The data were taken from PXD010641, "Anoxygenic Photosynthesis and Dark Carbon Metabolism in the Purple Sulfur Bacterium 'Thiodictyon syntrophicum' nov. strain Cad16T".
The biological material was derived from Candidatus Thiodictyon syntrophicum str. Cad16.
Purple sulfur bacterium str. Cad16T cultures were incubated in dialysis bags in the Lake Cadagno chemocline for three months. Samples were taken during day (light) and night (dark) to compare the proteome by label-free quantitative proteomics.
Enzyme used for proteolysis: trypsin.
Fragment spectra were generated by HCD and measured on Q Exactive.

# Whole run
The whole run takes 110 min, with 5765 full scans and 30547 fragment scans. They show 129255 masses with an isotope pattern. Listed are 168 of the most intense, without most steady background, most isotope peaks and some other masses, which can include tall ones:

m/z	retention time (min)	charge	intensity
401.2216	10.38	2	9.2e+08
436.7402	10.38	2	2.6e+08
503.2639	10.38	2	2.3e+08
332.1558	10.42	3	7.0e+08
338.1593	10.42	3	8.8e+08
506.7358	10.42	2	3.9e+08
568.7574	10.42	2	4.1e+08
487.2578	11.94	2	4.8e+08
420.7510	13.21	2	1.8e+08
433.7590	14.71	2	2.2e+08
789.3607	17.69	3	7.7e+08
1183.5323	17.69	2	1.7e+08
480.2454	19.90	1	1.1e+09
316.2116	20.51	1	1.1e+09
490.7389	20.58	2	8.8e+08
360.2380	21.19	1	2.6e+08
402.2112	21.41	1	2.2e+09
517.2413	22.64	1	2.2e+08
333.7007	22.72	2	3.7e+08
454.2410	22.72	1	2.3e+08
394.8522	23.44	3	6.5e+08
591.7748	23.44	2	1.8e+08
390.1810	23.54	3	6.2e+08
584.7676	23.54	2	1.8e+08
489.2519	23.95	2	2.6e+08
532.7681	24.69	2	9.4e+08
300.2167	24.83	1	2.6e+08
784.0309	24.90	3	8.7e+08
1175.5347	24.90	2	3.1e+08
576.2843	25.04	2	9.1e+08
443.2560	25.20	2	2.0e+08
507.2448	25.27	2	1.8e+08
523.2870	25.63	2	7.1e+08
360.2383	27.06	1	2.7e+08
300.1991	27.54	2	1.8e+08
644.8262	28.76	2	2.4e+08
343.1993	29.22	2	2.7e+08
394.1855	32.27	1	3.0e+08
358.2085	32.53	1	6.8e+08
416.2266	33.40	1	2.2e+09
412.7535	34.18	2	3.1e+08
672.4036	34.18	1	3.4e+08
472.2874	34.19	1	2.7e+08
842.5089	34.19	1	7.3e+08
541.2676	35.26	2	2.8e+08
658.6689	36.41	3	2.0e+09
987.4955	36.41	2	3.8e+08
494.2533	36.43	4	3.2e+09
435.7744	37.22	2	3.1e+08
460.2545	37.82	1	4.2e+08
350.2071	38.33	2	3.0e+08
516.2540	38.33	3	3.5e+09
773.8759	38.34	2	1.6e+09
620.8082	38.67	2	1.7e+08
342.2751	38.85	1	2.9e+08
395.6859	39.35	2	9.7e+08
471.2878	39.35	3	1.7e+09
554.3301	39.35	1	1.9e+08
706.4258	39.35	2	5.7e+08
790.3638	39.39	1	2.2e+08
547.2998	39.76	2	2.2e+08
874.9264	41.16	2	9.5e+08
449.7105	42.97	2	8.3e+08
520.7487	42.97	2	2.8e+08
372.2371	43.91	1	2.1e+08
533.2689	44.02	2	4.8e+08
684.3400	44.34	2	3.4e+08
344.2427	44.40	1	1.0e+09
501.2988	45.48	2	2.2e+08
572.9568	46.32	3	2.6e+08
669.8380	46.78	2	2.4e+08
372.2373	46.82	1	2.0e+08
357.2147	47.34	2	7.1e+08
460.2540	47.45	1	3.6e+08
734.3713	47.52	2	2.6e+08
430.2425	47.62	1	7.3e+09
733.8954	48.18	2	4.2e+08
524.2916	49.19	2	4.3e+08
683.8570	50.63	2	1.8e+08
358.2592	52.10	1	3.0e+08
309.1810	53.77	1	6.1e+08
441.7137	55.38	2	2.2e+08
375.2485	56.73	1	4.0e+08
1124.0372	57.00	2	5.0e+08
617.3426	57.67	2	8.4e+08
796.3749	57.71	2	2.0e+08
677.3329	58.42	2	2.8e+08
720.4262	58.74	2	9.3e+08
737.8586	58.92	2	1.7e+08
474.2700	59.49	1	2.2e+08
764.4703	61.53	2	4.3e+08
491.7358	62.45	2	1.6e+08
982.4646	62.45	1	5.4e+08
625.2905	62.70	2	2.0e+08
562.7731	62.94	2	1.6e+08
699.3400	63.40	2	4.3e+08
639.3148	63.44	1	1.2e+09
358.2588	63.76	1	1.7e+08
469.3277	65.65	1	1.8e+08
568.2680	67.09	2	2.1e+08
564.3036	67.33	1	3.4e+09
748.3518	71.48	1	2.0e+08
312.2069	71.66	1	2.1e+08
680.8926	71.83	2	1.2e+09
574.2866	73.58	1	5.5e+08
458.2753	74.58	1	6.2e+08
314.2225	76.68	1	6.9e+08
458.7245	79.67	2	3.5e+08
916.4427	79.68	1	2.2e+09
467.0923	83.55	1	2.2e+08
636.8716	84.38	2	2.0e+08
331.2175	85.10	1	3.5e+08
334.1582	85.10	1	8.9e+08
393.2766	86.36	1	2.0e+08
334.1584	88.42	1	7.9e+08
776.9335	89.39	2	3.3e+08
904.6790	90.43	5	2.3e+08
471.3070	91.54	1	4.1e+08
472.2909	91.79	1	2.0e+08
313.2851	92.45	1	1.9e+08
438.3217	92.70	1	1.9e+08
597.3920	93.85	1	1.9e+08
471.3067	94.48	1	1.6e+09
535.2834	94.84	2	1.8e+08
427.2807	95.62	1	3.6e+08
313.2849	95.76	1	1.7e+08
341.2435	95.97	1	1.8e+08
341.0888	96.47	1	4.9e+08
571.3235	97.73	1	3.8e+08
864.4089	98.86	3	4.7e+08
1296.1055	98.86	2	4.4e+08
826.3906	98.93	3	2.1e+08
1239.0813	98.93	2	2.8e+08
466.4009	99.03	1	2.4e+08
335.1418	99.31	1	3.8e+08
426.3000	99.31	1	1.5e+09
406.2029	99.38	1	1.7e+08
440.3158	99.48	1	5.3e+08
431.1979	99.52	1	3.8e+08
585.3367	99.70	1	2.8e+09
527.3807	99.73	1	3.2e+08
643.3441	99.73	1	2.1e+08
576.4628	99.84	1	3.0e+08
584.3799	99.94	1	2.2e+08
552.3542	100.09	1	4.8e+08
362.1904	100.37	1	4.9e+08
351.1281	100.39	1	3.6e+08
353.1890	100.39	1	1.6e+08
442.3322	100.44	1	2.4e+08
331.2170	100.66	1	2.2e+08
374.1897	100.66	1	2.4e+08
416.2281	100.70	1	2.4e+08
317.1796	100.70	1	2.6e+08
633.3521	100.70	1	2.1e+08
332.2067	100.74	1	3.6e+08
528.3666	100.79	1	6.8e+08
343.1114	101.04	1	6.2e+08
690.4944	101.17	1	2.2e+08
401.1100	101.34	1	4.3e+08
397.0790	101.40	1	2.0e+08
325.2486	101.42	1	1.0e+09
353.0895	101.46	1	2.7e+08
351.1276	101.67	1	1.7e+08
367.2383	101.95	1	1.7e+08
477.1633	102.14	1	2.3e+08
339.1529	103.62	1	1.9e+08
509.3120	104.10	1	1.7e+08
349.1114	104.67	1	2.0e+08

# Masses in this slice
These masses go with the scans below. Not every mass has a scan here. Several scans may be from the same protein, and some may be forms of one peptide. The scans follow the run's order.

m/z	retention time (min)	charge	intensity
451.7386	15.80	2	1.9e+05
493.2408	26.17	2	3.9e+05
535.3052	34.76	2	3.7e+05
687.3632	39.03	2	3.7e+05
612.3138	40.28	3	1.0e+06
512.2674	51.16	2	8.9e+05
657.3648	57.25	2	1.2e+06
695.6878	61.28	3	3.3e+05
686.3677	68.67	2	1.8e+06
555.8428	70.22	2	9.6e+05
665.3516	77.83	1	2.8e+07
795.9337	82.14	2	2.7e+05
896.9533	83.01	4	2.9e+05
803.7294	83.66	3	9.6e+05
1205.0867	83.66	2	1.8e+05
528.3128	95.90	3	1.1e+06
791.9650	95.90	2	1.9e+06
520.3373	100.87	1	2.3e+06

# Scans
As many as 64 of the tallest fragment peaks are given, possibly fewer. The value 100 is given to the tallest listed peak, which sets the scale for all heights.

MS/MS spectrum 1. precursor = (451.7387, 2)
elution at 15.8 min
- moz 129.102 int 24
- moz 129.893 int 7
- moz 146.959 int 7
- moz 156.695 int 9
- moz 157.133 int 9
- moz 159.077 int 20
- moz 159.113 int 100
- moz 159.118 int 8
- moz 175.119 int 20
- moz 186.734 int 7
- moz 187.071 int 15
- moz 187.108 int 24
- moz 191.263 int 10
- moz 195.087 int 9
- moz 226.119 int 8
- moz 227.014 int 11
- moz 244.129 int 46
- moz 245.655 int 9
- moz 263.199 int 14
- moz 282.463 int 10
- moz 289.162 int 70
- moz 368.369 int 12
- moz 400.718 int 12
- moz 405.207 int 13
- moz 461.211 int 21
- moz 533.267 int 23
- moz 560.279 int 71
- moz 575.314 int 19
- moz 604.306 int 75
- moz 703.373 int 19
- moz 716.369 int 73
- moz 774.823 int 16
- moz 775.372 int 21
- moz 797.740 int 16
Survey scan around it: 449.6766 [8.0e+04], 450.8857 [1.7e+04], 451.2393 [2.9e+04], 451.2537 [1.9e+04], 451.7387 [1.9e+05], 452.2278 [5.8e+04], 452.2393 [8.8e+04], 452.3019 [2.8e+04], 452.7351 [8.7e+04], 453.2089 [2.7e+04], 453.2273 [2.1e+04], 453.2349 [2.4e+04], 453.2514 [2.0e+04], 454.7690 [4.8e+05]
Proposed sequence: SVGVVGDNR
Estimated confidence: 99%
Annotation: 159.113 (a2); 716.369 (y7); 560.279 (y5); 289.162 (y2); 244.129 (b3); 187.108 (b2); 461.211 (y4); 175.119 (y1); 226.119 (b3-H2O)

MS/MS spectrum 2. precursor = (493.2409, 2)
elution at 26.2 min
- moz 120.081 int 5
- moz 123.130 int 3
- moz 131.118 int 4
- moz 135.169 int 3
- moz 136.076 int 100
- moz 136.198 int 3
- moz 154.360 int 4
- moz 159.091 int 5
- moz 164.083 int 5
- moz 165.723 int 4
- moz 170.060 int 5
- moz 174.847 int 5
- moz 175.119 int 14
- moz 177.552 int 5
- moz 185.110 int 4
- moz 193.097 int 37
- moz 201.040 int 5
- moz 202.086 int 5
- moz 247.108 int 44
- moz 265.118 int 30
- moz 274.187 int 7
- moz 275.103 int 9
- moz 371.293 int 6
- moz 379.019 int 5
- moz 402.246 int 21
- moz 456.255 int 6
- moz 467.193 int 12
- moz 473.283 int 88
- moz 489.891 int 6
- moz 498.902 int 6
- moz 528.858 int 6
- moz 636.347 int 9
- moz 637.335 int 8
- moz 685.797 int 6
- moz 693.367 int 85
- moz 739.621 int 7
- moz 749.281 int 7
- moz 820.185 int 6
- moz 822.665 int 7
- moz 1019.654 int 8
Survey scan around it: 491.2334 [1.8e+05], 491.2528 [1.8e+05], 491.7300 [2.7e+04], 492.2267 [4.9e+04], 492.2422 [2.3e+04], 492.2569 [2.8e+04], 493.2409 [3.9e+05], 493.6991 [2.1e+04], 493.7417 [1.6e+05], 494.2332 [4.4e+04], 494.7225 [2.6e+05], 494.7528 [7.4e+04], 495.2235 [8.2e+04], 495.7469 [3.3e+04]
Proposed sequence: EYGYAQVR
Estimated confidence: 99%
Annotation: 136.076 (immonium Y); 473.283 (y4); 693.367 (y6); 265.118 (a2); 402.246 (y3); 175.119 (y1); 636.347 (y5); 275.103 (b2-H2O); 274.187 (y2); 456.255 (y4-NH3)

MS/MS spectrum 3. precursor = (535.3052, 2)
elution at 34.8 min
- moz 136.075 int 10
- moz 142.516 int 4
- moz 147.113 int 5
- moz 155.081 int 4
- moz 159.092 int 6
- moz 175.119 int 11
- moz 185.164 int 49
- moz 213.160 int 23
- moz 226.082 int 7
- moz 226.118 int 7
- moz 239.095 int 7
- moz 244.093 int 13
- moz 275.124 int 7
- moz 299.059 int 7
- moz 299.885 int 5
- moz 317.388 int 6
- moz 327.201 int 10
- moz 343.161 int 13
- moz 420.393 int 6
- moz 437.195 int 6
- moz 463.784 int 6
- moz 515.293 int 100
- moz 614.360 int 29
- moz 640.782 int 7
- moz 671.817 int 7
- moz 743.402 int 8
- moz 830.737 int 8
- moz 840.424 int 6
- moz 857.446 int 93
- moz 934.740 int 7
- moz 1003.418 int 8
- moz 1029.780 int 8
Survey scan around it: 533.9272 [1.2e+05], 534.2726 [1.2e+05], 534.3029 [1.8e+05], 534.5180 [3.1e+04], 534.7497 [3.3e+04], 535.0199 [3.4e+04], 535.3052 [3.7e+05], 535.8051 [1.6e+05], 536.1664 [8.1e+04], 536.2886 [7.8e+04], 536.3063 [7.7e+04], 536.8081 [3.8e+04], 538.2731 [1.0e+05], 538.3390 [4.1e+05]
Proposed sequence: IVNEVPGVSR
Estimated confidence: 99%
Annotation: 515.293 (y5); 857.446 (y8); 185.164 (a2); 614.360 (y6); 213.160 (b2); 244.093 (NE internal); 343.161 (VNE internal); 175.119 (y1); 327.201 (b3); 743.402 (y7); 226.082 (NE-H2O internal); 840.424 (y8-NH3); 155.081 (PG internal)

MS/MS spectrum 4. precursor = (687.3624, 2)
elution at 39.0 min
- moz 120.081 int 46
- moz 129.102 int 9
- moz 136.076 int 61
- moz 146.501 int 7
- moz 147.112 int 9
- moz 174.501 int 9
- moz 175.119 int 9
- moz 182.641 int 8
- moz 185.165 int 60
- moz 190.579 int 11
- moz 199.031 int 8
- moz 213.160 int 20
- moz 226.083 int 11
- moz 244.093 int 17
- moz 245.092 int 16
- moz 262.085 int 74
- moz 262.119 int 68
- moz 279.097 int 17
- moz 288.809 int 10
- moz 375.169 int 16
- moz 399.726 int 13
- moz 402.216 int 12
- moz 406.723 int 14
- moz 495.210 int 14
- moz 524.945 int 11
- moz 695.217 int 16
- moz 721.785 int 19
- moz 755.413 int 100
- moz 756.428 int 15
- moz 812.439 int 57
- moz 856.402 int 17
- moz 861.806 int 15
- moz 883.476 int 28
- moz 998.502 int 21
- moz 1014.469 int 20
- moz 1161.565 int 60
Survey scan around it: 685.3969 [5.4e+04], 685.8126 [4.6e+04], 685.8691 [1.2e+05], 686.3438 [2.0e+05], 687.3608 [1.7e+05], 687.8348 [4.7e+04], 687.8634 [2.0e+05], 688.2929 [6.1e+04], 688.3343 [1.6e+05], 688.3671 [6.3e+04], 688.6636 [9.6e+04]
Proposed sequence: VIYDAGPGNAAVAR
Estimated confidence: 90%
Annotation: 755.413 (y8); 136.076 (immonium Y); 1161.565 (y12); 185.165 (a2); 812.439 (y9); 883.476 (y10); 998.502 (y11); 213.160 (b2); 279.097 (YD internal); 244.093 (DAG internal); 406.723 (y9 2+); 175.119 (y1)

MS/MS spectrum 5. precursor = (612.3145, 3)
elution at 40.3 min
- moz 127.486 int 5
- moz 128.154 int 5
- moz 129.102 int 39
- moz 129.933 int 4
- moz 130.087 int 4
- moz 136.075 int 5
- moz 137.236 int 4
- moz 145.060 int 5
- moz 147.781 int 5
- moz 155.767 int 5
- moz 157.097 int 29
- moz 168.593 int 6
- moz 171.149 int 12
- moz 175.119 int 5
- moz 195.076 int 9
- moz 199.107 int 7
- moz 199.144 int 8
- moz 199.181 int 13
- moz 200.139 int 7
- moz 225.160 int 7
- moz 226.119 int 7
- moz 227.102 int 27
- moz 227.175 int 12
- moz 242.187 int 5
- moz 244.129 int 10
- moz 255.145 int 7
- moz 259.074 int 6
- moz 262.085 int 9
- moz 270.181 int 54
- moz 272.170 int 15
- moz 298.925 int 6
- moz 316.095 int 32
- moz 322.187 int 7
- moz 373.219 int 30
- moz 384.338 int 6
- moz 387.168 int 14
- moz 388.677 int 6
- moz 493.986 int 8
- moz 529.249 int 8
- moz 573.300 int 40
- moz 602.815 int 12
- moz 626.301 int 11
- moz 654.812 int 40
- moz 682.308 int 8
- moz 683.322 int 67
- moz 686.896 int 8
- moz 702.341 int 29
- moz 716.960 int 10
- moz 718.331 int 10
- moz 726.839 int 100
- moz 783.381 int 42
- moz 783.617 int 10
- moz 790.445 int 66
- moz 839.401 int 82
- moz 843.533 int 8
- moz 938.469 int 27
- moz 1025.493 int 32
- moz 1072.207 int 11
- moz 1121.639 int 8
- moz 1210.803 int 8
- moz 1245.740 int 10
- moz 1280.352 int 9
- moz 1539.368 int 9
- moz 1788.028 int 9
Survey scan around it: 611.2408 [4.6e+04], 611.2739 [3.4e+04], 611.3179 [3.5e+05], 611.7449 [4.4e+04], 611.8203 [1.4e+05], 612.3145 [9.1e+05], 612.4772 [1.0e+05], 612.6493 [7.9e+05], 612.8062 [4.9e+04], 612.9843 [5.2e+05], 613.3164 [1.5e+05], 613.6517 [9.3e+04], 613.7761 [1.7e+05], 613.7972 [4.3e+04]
Proposed sequence: GVILSGGPESVHEAETPR
Estimated confidence: 99%
Annotation: 726.839 (y14 2+); 839.401 (y7); 683.322 (y13 2+); 270.181 (b3); 783.381 (y15 2+); 654.812 (y12 2+); 573.300 (y5); 129.102 (a2); 1025.493 (y9); 373.219 (y3); 702.341 (y6); 157.097 (b2); 938.469 (y8); 227.102 (PE internal); 272.170 (y2); 199.181 (IL-CO internal); 227.175 (IL internal); 626.301 (y11 2+); 718.331 (y14-NH3 2+); 199.107 (TP internal); 255.145 (y2-NH3); 242.187 (a3); 145.060 (SG internal); 175.119 (y1)

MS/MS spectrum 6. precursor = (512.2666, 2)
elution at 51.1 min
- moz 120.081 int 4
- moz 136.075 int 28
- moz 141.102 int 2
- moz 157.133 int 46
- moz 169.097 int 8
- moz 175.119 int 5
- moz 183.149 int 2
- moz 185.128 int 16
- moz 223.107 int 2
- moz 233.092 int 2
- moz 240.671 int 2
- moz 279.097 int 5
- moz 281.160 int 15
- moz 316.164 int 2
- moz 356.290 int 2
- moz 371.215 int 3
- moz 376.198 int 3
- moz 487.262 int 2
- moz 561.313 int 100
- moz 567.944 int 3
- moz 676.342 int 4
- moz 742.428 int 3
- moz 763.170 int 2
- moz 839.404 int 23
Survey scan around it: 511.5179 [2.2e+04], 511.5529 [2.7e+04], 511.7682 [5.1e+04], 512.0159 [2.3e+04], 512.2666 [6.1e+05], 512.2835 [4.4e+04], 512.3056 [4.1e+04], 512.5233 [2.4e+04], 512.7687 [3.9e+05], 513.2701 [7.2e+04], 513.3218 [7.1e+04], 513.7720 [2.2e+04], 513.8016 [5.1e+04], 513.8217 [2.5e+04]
Proposed sequence: ALYDPAFAR
Estimated confidence: 99%
Annotation: 561.313 (y5); 157.133 (a2); 136.075 (immonium Y); 839.404 (y7); 185.128 (b2); 281.160 (y5 2+); 169.097 (PA internal); 175.119 (y1); 279.097 (YD internal); 120.081 (immonium F); 676.342 (y6); 376.198 (y3-NH3); 316.164 (PAF internal); 141.102 (PA-CO internal)

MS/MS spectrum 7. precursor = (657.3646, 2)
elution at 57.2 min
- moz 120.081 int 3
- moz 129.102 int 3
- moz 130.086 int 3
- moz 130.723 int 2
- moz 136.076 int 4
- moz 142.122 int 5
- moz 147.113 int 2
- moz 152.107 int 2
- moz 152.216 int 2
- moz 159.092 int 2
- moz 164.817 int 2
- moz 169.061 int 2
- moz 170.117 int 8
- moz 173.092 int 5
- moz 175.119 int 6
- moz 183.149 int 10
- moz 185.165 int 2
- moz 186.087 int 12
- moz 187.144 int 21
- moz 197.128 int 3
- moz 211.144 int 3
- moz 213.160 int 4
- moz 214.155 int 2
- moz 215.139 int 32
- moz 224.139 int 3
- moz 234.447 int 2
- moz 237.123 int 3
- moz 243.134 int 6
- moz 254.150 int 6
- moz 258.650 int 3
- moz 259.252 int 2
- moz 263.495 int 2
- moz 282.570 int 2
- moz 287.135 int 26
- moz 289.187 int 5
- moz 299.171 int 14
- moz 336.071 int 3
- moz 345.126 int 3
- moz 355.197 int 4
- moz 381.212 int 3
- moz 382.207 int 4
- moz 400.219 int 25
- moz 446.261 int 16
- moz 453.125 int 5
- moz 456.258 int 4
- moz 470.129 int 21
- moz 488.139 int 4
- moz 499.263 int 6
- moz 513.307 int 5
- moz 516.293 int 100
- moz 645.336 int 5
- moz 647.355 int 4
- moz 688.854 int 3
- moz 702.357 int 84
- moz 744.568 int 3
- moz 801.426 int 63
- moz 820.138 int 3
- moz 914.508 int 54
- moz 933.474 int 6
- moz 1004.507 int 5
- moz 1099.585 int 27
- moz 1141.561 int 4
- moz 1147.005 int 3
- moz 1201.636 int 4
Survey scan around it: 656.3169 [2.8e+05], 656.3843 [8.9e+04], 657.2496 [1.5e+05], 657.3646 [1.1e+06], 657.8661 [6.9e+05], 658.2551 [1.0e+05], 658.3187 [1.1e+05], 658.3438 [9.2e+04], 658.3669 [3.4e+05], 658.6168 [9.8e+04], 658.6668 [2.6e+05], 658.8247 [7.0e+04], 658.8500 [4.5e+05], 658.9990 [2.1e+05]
Proposed sequence: ITGQLVGEPPFR
Estimated confidence: 99%
Annotation: 516.293 (y4); 702.357 (y6); 801.426 (y7); 914.508 (y8); 215.139 (b2); 1099.585 (y10); 287.135 (TGQ internal); 400.219 (b4); 187.144 (a2); 299.171 (GQL internal); 186.087 (GQ internal); 175.119 (y1); 254.150 (b3-H2O); 499.263 (y4-NH3); 645.336 (y5); 513.307 (b5); 382.207 (b4-H2O); 213.160 (LV internal); 120.081 (immonium F); 197.128 (b2-H2O); 185.165 (LV-CO internal)

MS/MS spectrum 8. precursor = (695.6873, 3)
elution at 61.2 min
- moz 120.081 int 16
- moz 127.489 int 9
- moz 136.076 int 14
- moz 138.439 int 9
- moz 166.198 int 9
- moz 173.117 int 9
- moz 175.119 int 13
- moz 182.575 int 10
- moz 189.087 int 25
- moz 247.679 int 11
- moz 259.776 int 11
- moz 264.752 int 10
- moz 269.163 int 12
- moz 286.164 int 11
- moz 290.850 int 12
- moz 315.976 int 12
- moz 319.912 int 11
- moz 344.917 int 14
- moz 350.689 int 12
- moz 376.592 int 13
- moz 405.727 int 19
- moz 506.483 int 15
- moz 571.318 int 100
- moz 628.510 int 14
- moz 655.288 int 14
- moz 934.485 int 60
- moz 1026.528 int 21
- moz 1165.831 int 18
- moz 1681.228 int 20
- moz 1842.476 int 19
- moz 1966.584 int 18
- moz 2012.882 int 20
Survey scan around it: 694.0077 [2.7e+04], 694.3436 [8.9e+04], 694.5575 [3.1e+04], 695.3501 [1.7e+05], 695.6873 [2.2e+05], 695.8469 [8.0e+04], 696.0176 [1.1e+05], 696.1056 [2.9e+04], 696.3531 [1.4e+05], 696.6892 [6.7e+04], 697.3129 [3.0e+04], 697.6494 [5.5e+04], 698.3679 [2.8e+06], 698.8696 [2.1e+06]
Proposed sequence: SEPEGGRVTLPAGFDPAEVR selected as M+1
Estimated confidence: 60%
Annotation: 571.318 (y5); 934.485 (y18 2+); 189.087 (a2); 1026.528 (b10); 120.081 (immonium F); 175.119 (y1); 286.164 (y5 2+)

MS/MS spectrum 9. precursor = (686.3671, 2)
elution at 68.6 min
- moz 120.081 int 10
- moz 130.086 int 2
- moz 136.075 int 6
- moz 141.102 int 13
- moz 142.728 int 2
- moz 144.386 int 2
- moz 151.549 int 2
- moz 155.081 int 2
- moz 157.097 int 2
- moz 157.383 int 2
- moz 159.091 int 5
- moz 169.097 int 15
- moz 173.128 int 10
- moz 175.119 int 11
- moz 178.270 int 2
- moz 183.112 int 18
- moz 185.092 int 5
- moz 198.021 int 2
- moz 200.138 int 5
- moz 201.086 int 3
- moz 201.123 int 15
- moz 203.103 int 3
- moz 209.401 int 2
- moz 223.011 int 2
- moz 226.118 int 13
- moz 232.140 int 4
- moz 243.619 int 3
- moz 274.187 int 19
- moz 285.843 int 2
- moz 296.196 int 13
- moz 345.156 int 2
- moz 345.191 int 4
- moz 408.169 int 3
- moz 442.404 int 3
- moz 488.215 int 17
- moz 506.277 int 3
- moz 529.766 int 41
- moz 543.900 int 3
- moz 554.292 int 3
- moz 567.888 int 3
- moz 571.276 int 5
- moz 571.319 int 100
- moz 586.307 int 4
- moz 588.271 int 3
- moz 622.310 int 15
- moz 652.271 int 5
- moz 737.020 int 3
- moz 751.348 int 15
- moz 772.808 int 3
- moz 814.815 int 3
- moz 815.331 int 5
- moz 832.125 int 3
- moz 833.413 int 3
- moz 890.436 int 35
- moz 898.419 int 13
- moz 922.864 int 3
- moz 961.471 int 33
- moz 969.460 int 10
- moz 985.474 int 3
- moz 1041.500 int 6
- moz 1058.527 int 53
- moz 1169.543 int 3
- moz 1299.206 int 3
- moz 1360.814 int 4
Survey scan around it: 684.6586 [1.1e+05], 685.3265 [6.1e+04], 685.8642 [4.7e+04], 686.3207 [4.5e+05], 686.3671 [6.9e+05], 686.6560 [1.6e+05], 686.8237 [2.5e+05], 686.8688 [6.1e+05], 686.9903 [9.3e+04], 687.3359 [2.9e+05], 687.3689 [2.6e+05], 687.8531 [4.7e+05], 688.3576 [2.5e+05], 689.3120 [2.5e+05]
Proposed sequence: VTLPAGFDPAEVR
Estimated confidence: 99%
Annotation: 571.319 (y5); 1058.527 (y10); 529.766 (y10 2+); 890.436 (y8); 961.471 (y9); 274.187 (y2); 183.112 (b2-H2O); 488.215 (PAGFD internal); 169.097 (PA internal); 201.123 (b2); 141.102 (PA-CO internal); 296.196 (b3-H2O); 226.118 (PAG internal); 175.119 (y1); 173.128 (a2); 120.081 (immonium F); 1041.500 (y10-NH3); 586.307 (y11 2+); 554.292 (y5-NH3); 833.413 (y7); 201.086 (AE internal)

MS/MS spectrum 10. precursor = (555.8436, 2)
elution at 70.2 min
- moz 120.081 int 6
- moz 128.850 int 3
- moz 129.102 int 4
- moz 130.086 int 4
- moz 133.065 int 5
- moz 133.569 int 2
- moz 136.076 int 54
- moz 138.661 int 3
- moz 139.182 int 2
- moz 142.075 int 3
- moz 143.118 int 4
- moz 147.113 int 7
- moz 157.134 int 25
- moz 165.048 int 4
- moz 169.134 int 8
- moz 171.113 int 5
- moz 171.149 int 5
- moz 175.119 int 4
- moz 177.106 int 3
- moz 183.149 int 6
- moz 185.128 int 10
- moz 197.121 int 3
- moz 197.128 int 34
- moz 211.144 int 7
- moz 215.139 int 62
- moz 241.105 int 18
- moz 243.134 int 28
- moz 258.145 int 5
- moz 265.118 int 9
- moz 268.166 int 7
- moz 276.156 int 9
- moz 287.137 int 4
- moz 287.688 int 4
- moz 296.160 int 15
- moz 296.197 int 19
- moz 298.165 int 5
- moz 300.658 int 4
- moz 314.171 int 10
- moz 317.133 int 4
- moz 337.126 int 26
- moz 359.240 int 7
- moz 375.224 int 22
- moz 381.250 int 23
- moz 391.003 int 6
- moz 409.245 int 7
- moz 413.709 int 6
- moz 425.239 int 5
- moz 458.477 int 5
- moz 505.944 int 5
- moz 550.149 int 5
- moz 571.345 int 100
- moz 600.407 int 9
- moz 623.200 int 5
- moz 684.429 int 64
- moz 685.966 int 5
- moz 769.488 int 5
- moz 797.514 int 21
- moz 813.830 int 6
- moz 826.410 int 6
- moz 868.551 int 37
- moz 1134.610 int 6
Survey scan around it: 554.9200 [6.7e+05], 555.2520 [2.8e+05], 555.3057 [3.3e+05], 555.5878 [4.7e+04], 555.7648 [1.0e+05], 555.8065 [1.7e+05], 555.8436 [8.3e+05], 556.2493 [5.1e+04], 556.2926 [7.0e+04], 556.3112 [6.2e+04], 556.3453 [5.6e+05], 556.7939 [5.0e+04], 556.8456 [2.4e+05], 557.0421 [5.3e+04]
Proposed sequence: ELAILPVVEK
Estimated confidence: 99%
Annotation: 571.345 (y5); 684.429 (y6); 215.139 (a2); 868.551 (y8); 197.128 (PV internal); 243.134 (b2); 157.134 (LA-CO internal); 375.224 (y3); 797.514 (y7); 296.197 (PVV internal); 296.160 (b3-H2O); 314.171 (b3); 185.128 (LA internal); 276.156 (y2); 169.134 (PV-CO internal); 211.144 (LP internal); 409.245 (b4-H2O); 147.113 (y1); 183.149 (LP-CO internal); 258.145 (y2-H2O); 425.239 (PVVE internal); 129.102 (y1-H2O); 130.086 (y1-NH3)

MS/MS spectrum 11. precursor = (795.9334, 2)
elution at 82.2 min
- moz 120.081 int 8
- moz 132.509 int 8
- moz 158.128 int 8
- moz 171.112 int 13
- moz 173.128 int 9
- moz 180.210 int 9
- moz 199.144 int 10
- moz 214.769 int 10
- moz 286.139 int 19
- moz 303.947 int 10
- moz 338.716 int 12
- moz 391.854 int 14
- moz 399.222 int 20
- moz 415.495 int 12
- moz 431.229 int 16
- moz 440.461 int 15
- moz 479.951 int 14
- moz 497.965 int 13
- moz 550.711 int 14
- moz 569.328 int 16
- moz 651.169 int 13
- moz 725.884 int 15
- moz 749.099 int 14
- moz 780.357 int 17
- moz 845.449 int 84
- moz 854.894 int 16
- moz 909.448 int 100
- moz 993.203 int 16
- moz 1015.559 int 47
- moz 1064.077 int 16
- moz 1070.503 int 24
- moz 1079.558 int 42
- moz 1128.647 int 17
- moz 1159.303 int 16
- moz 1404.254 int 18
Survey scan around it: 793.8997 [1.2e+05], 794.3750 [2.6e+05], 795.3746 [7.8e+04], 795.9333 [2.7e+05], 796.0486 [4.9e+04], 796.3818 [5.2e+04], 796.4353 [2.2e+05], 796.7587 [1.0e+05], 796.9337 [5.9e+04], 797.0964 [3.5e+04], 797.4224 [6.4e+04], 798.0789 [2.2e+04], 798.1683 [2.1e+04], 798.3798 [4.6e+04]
Proposed sequence: IGVELGLPVEM(+15.99)VYR
Estimated confidence: 90%
Annotation: 909.448 (y7); 845.449 (y7-CH4SO); 1015.559 (y9-CH4SO); 1079.558 (y9); 399.222 (b4); 286.139 (GVE internal); 569.328 (b6); 171.112 (b2)

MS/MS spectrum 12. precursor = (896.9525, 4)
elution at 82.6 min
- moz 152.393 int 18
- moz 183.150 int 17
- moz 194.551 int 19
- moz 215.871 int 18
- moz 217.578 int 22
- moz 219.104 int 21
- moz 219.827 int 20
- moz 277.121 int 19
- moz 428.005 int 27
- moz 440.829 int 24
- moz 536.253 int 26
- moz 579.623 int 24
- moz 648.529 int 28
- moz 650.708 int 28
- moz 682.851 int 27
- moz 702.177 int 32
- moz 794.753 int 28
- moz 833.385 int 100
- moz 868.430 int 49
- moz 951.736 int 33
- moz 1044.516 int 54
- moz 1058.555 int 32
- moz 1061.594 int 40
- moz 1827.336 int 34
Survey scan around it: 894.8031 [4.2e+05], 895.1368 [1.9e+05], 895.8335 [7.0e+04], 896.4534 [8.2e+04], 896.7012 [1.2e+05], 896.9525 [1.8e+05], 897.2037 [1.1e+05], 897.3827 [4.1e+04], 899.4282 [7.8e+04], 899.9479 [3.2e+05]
Proposed sequence: unassigned

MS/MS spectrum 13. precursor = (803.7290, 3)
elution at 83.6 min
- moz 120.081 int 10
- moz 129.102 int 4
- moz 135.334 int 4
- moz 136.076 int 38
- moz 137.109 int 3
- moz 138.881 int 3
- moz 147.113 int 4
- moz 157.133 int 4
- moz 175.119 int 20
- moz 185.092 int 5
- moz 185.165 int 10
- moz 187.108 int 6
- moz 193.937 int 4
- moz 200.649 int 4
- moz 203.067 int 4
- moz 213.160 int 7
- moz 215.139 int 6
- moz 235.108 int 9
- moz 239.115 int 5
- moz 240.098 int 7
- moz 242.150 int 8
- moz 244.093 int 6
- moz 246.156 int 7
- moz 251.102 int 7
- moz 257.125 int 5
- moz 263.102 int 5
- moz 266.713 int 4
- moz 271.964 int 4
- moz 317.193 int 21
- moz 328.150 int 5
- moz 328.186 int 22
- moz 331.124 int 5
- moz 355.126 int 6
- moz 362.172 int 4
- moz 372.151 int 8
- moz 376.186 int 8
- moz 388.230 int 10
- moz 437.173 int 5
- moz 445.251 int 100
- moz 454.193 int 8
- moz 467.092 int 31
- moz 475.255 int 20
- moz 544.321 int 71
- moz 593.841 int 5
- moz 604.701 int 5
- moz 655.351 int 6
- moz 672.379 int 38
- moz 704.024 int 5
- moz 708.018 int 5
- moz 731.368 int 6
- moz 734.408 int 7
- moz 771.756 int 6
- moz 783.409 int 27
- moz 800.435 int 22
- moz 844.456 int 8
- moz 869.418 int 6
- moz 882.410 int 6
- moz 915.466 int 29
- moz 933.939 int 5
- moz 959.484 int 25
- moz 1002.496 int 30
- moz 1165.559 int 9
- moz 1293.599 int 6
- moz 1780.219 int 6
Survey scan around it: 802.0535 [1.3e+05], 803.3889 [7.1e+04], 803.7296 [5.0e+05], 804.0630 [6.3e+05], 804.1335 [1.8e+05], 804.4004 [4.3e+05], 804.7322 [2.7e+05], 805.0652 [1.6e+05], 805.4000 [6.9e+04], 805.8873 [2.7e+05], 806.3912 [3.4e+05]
Proposed sequence: LVDFLQQDVADYSDQQVGAAAR
Estimated confidence: 99%
Annotation: 445.251 (y5); 544.321 (y6); 136.076 (immonium Y); 672.379 (y7); 1002.496 (y10); 915.466 (y9); 783.409 (y8-NH3); 959.484 (b8); 800.435 (y8); 328.186 (b3); 317.193 (y3); 475.255 (b4); 175.119 (y1); 120.081 (immonium F); 185.165 (a2); 388.230 (y4); 1165.559 (y11); 235.108 (DF-CO internal); 376.186 (DFL internal); 844.456 (b7); 372.151 (QQD internal); 242.150 (LQ internal); 246.156 (y2); 213.160 (b2); 251.102 (YS internal); 655.351 (y7-NH3); 244.093 (QD internal); 331.124 (SDQ internal); 257.125 (QQ internal); 263.102 (DF internal); 362.172 (VDF internal); 203.067 (SD internal)

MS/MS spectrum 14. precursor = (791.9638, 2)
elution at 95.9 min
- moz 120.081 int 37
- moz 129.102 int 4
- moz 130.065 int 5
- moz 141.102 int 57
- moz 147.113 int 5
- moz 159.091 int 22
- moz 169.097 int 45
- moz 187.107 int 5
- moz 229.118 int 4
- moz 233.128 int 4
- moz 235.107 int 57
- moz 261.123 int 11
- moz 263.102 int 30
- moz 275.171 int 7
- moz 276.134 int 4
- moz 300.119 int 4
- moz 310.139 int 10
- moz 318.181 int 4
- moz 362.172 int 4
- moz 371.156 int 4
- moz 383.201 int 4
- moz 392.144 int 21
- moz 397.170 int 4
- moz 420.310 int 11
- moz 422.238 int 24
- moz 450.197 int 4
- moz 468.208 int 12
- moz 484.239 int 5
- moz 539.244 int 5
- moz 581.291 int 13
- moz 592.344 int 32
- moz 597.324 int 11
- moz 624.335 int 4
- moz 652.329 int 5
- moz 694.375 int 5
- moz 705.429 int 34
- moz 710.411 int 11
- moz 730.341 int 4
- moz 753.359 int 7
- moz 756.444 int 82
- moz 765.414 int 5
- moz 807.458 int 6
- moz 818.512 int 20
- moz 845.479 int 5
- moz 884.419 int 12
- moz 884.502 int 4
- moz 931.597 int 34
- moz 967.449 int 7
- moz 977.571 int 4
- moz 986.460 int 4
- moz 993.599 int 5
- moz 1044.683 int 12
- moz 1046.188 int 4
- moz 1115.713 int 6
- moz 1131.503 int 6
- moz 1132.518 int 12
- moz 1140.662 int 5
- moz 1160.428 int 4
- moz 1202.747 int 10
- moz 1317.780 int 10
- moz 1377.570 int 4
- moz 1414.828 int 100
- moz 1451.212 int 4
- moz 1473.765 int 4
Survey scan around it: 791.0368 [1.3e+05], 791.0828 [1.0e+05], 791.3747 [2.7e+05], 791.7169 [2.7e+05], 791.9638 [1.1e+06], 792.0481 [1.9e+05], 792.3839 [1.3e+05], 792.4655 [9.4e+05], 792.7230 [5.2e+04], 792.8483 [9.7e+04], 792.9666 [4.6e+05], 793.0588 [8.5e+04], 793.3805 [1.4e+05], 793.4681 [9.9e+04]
Proposed sequence: APPDSALLLLGLFQK
Estimated confidence: 99%
Annotation: 1414.828 (y13); 756.444 (y14 2+); 141.102 (a2); 169.097 (b2); 120.081 (immonium F); 705.429 (y6); 931.597 (y8); 592.344 (y5); 422.238 (y3); 818.512 (y7); 581.291 (PPDSAL internal); 1044.683 (y9); 468.208 (b5); 597.324 (PDSALL internal); 1317.780 (y12); 310.139 (PPD internal); 1202.747 (y11); 275.171 (y2); 1115.713 (y10); 484.239 (PDSAL internal); 652.329 (b7); 765.414 (b8); 147.113 (y1); 539.244 (b6); 318.181 (GLF internal); 450.197 (b5-H2O); 624.335 (a7); 371.156 (PDSA internal); 276.134 (FQ internal); 397.170 (PPDS internal); 129.102 (y1-H2O); 300.119 (PDS internal)

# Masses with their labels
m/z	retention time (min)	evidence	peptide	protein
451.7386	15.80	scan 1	SVGVVGDNR	guaA
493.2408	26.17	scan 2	EYGYAQVR	guaA
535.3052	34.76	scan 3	IVNEVPGVSR	guaA
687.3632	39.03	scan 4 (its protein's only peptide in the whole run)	VIYDAGPGNAAVAR	Uncharacterized protein (A0A2K8UD77) (rests on one peptide)
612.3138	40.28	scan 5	GVILSGGPESVHEAETPR	guaA
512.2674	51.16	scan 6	ALYDPAFAR	DUF2760 domain-containing protein (A0A2K8UJG7)
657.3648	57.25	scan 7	ITGQLVGEPPFR	DUF2760 domain-containing protein (A0A2K8UJG7)
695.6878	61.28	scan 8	SEPEGGRVTLPAGFDPAEVR selected as M+1 (uncertain)	DUF2760 domain-containing protein (A0A2K8UJG7), if the peptide is right
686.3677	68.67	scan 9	VTLPAGFDPAEVR	DUF2760 domain-containing protein (A0A2K8UJG7)
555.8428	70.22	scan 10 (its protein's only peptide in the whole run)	ELAILPVVEK	Adenylate cyclase (A0A2K8UBI2) (rests on one peptide)
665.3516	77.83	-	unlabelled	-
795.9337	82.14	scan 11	IGVELGLPVEM(+15.99)VYR	guaA
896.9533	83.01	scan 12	unlabelled	-
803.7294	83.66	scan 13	LVDFLQQDVADYSDQQVGAAAR	DUF2760 domain-containing protein (A0A2K8UJG7)
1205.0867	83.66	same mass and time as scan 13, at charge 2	LVDFLQQDVADYSDQQVGAAAR	DUF2760 domain-containing protein (A0A2K8UJG7)
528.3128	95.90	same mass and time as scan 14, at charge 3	APPDSALLLLGLFQK	DUF2760 domain-containing protein (A0A2K8UJG7)
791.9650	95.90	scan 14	APPDSALLLLGLFQK	DUF2760 domain-containing protein (A0A2K8UJG7)
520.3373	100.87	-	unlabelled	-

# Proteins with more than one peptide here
- Scans 1, 2, 3, 5 and 11: 5 peptides of GMP synthase [glutamine-hydrolyzing] (guaA, A0A2K8UDA4, Candidatus Thiodictyon). These scans cover residues 52-69, 106-113, 390-403, 459-467 and 503-512 of its 528 residues.
- Scans 6, 7, 9, 13 and 14: 5 peptides of DUF2760 domain-containing protein (THSYN_32495, A0A2K8UJG7, Candidatus Thiodictyon). These scans cover residues 15-23, 67-81, 85-106 and 134-158 of its 192 residues. Scan 8 may belong here too.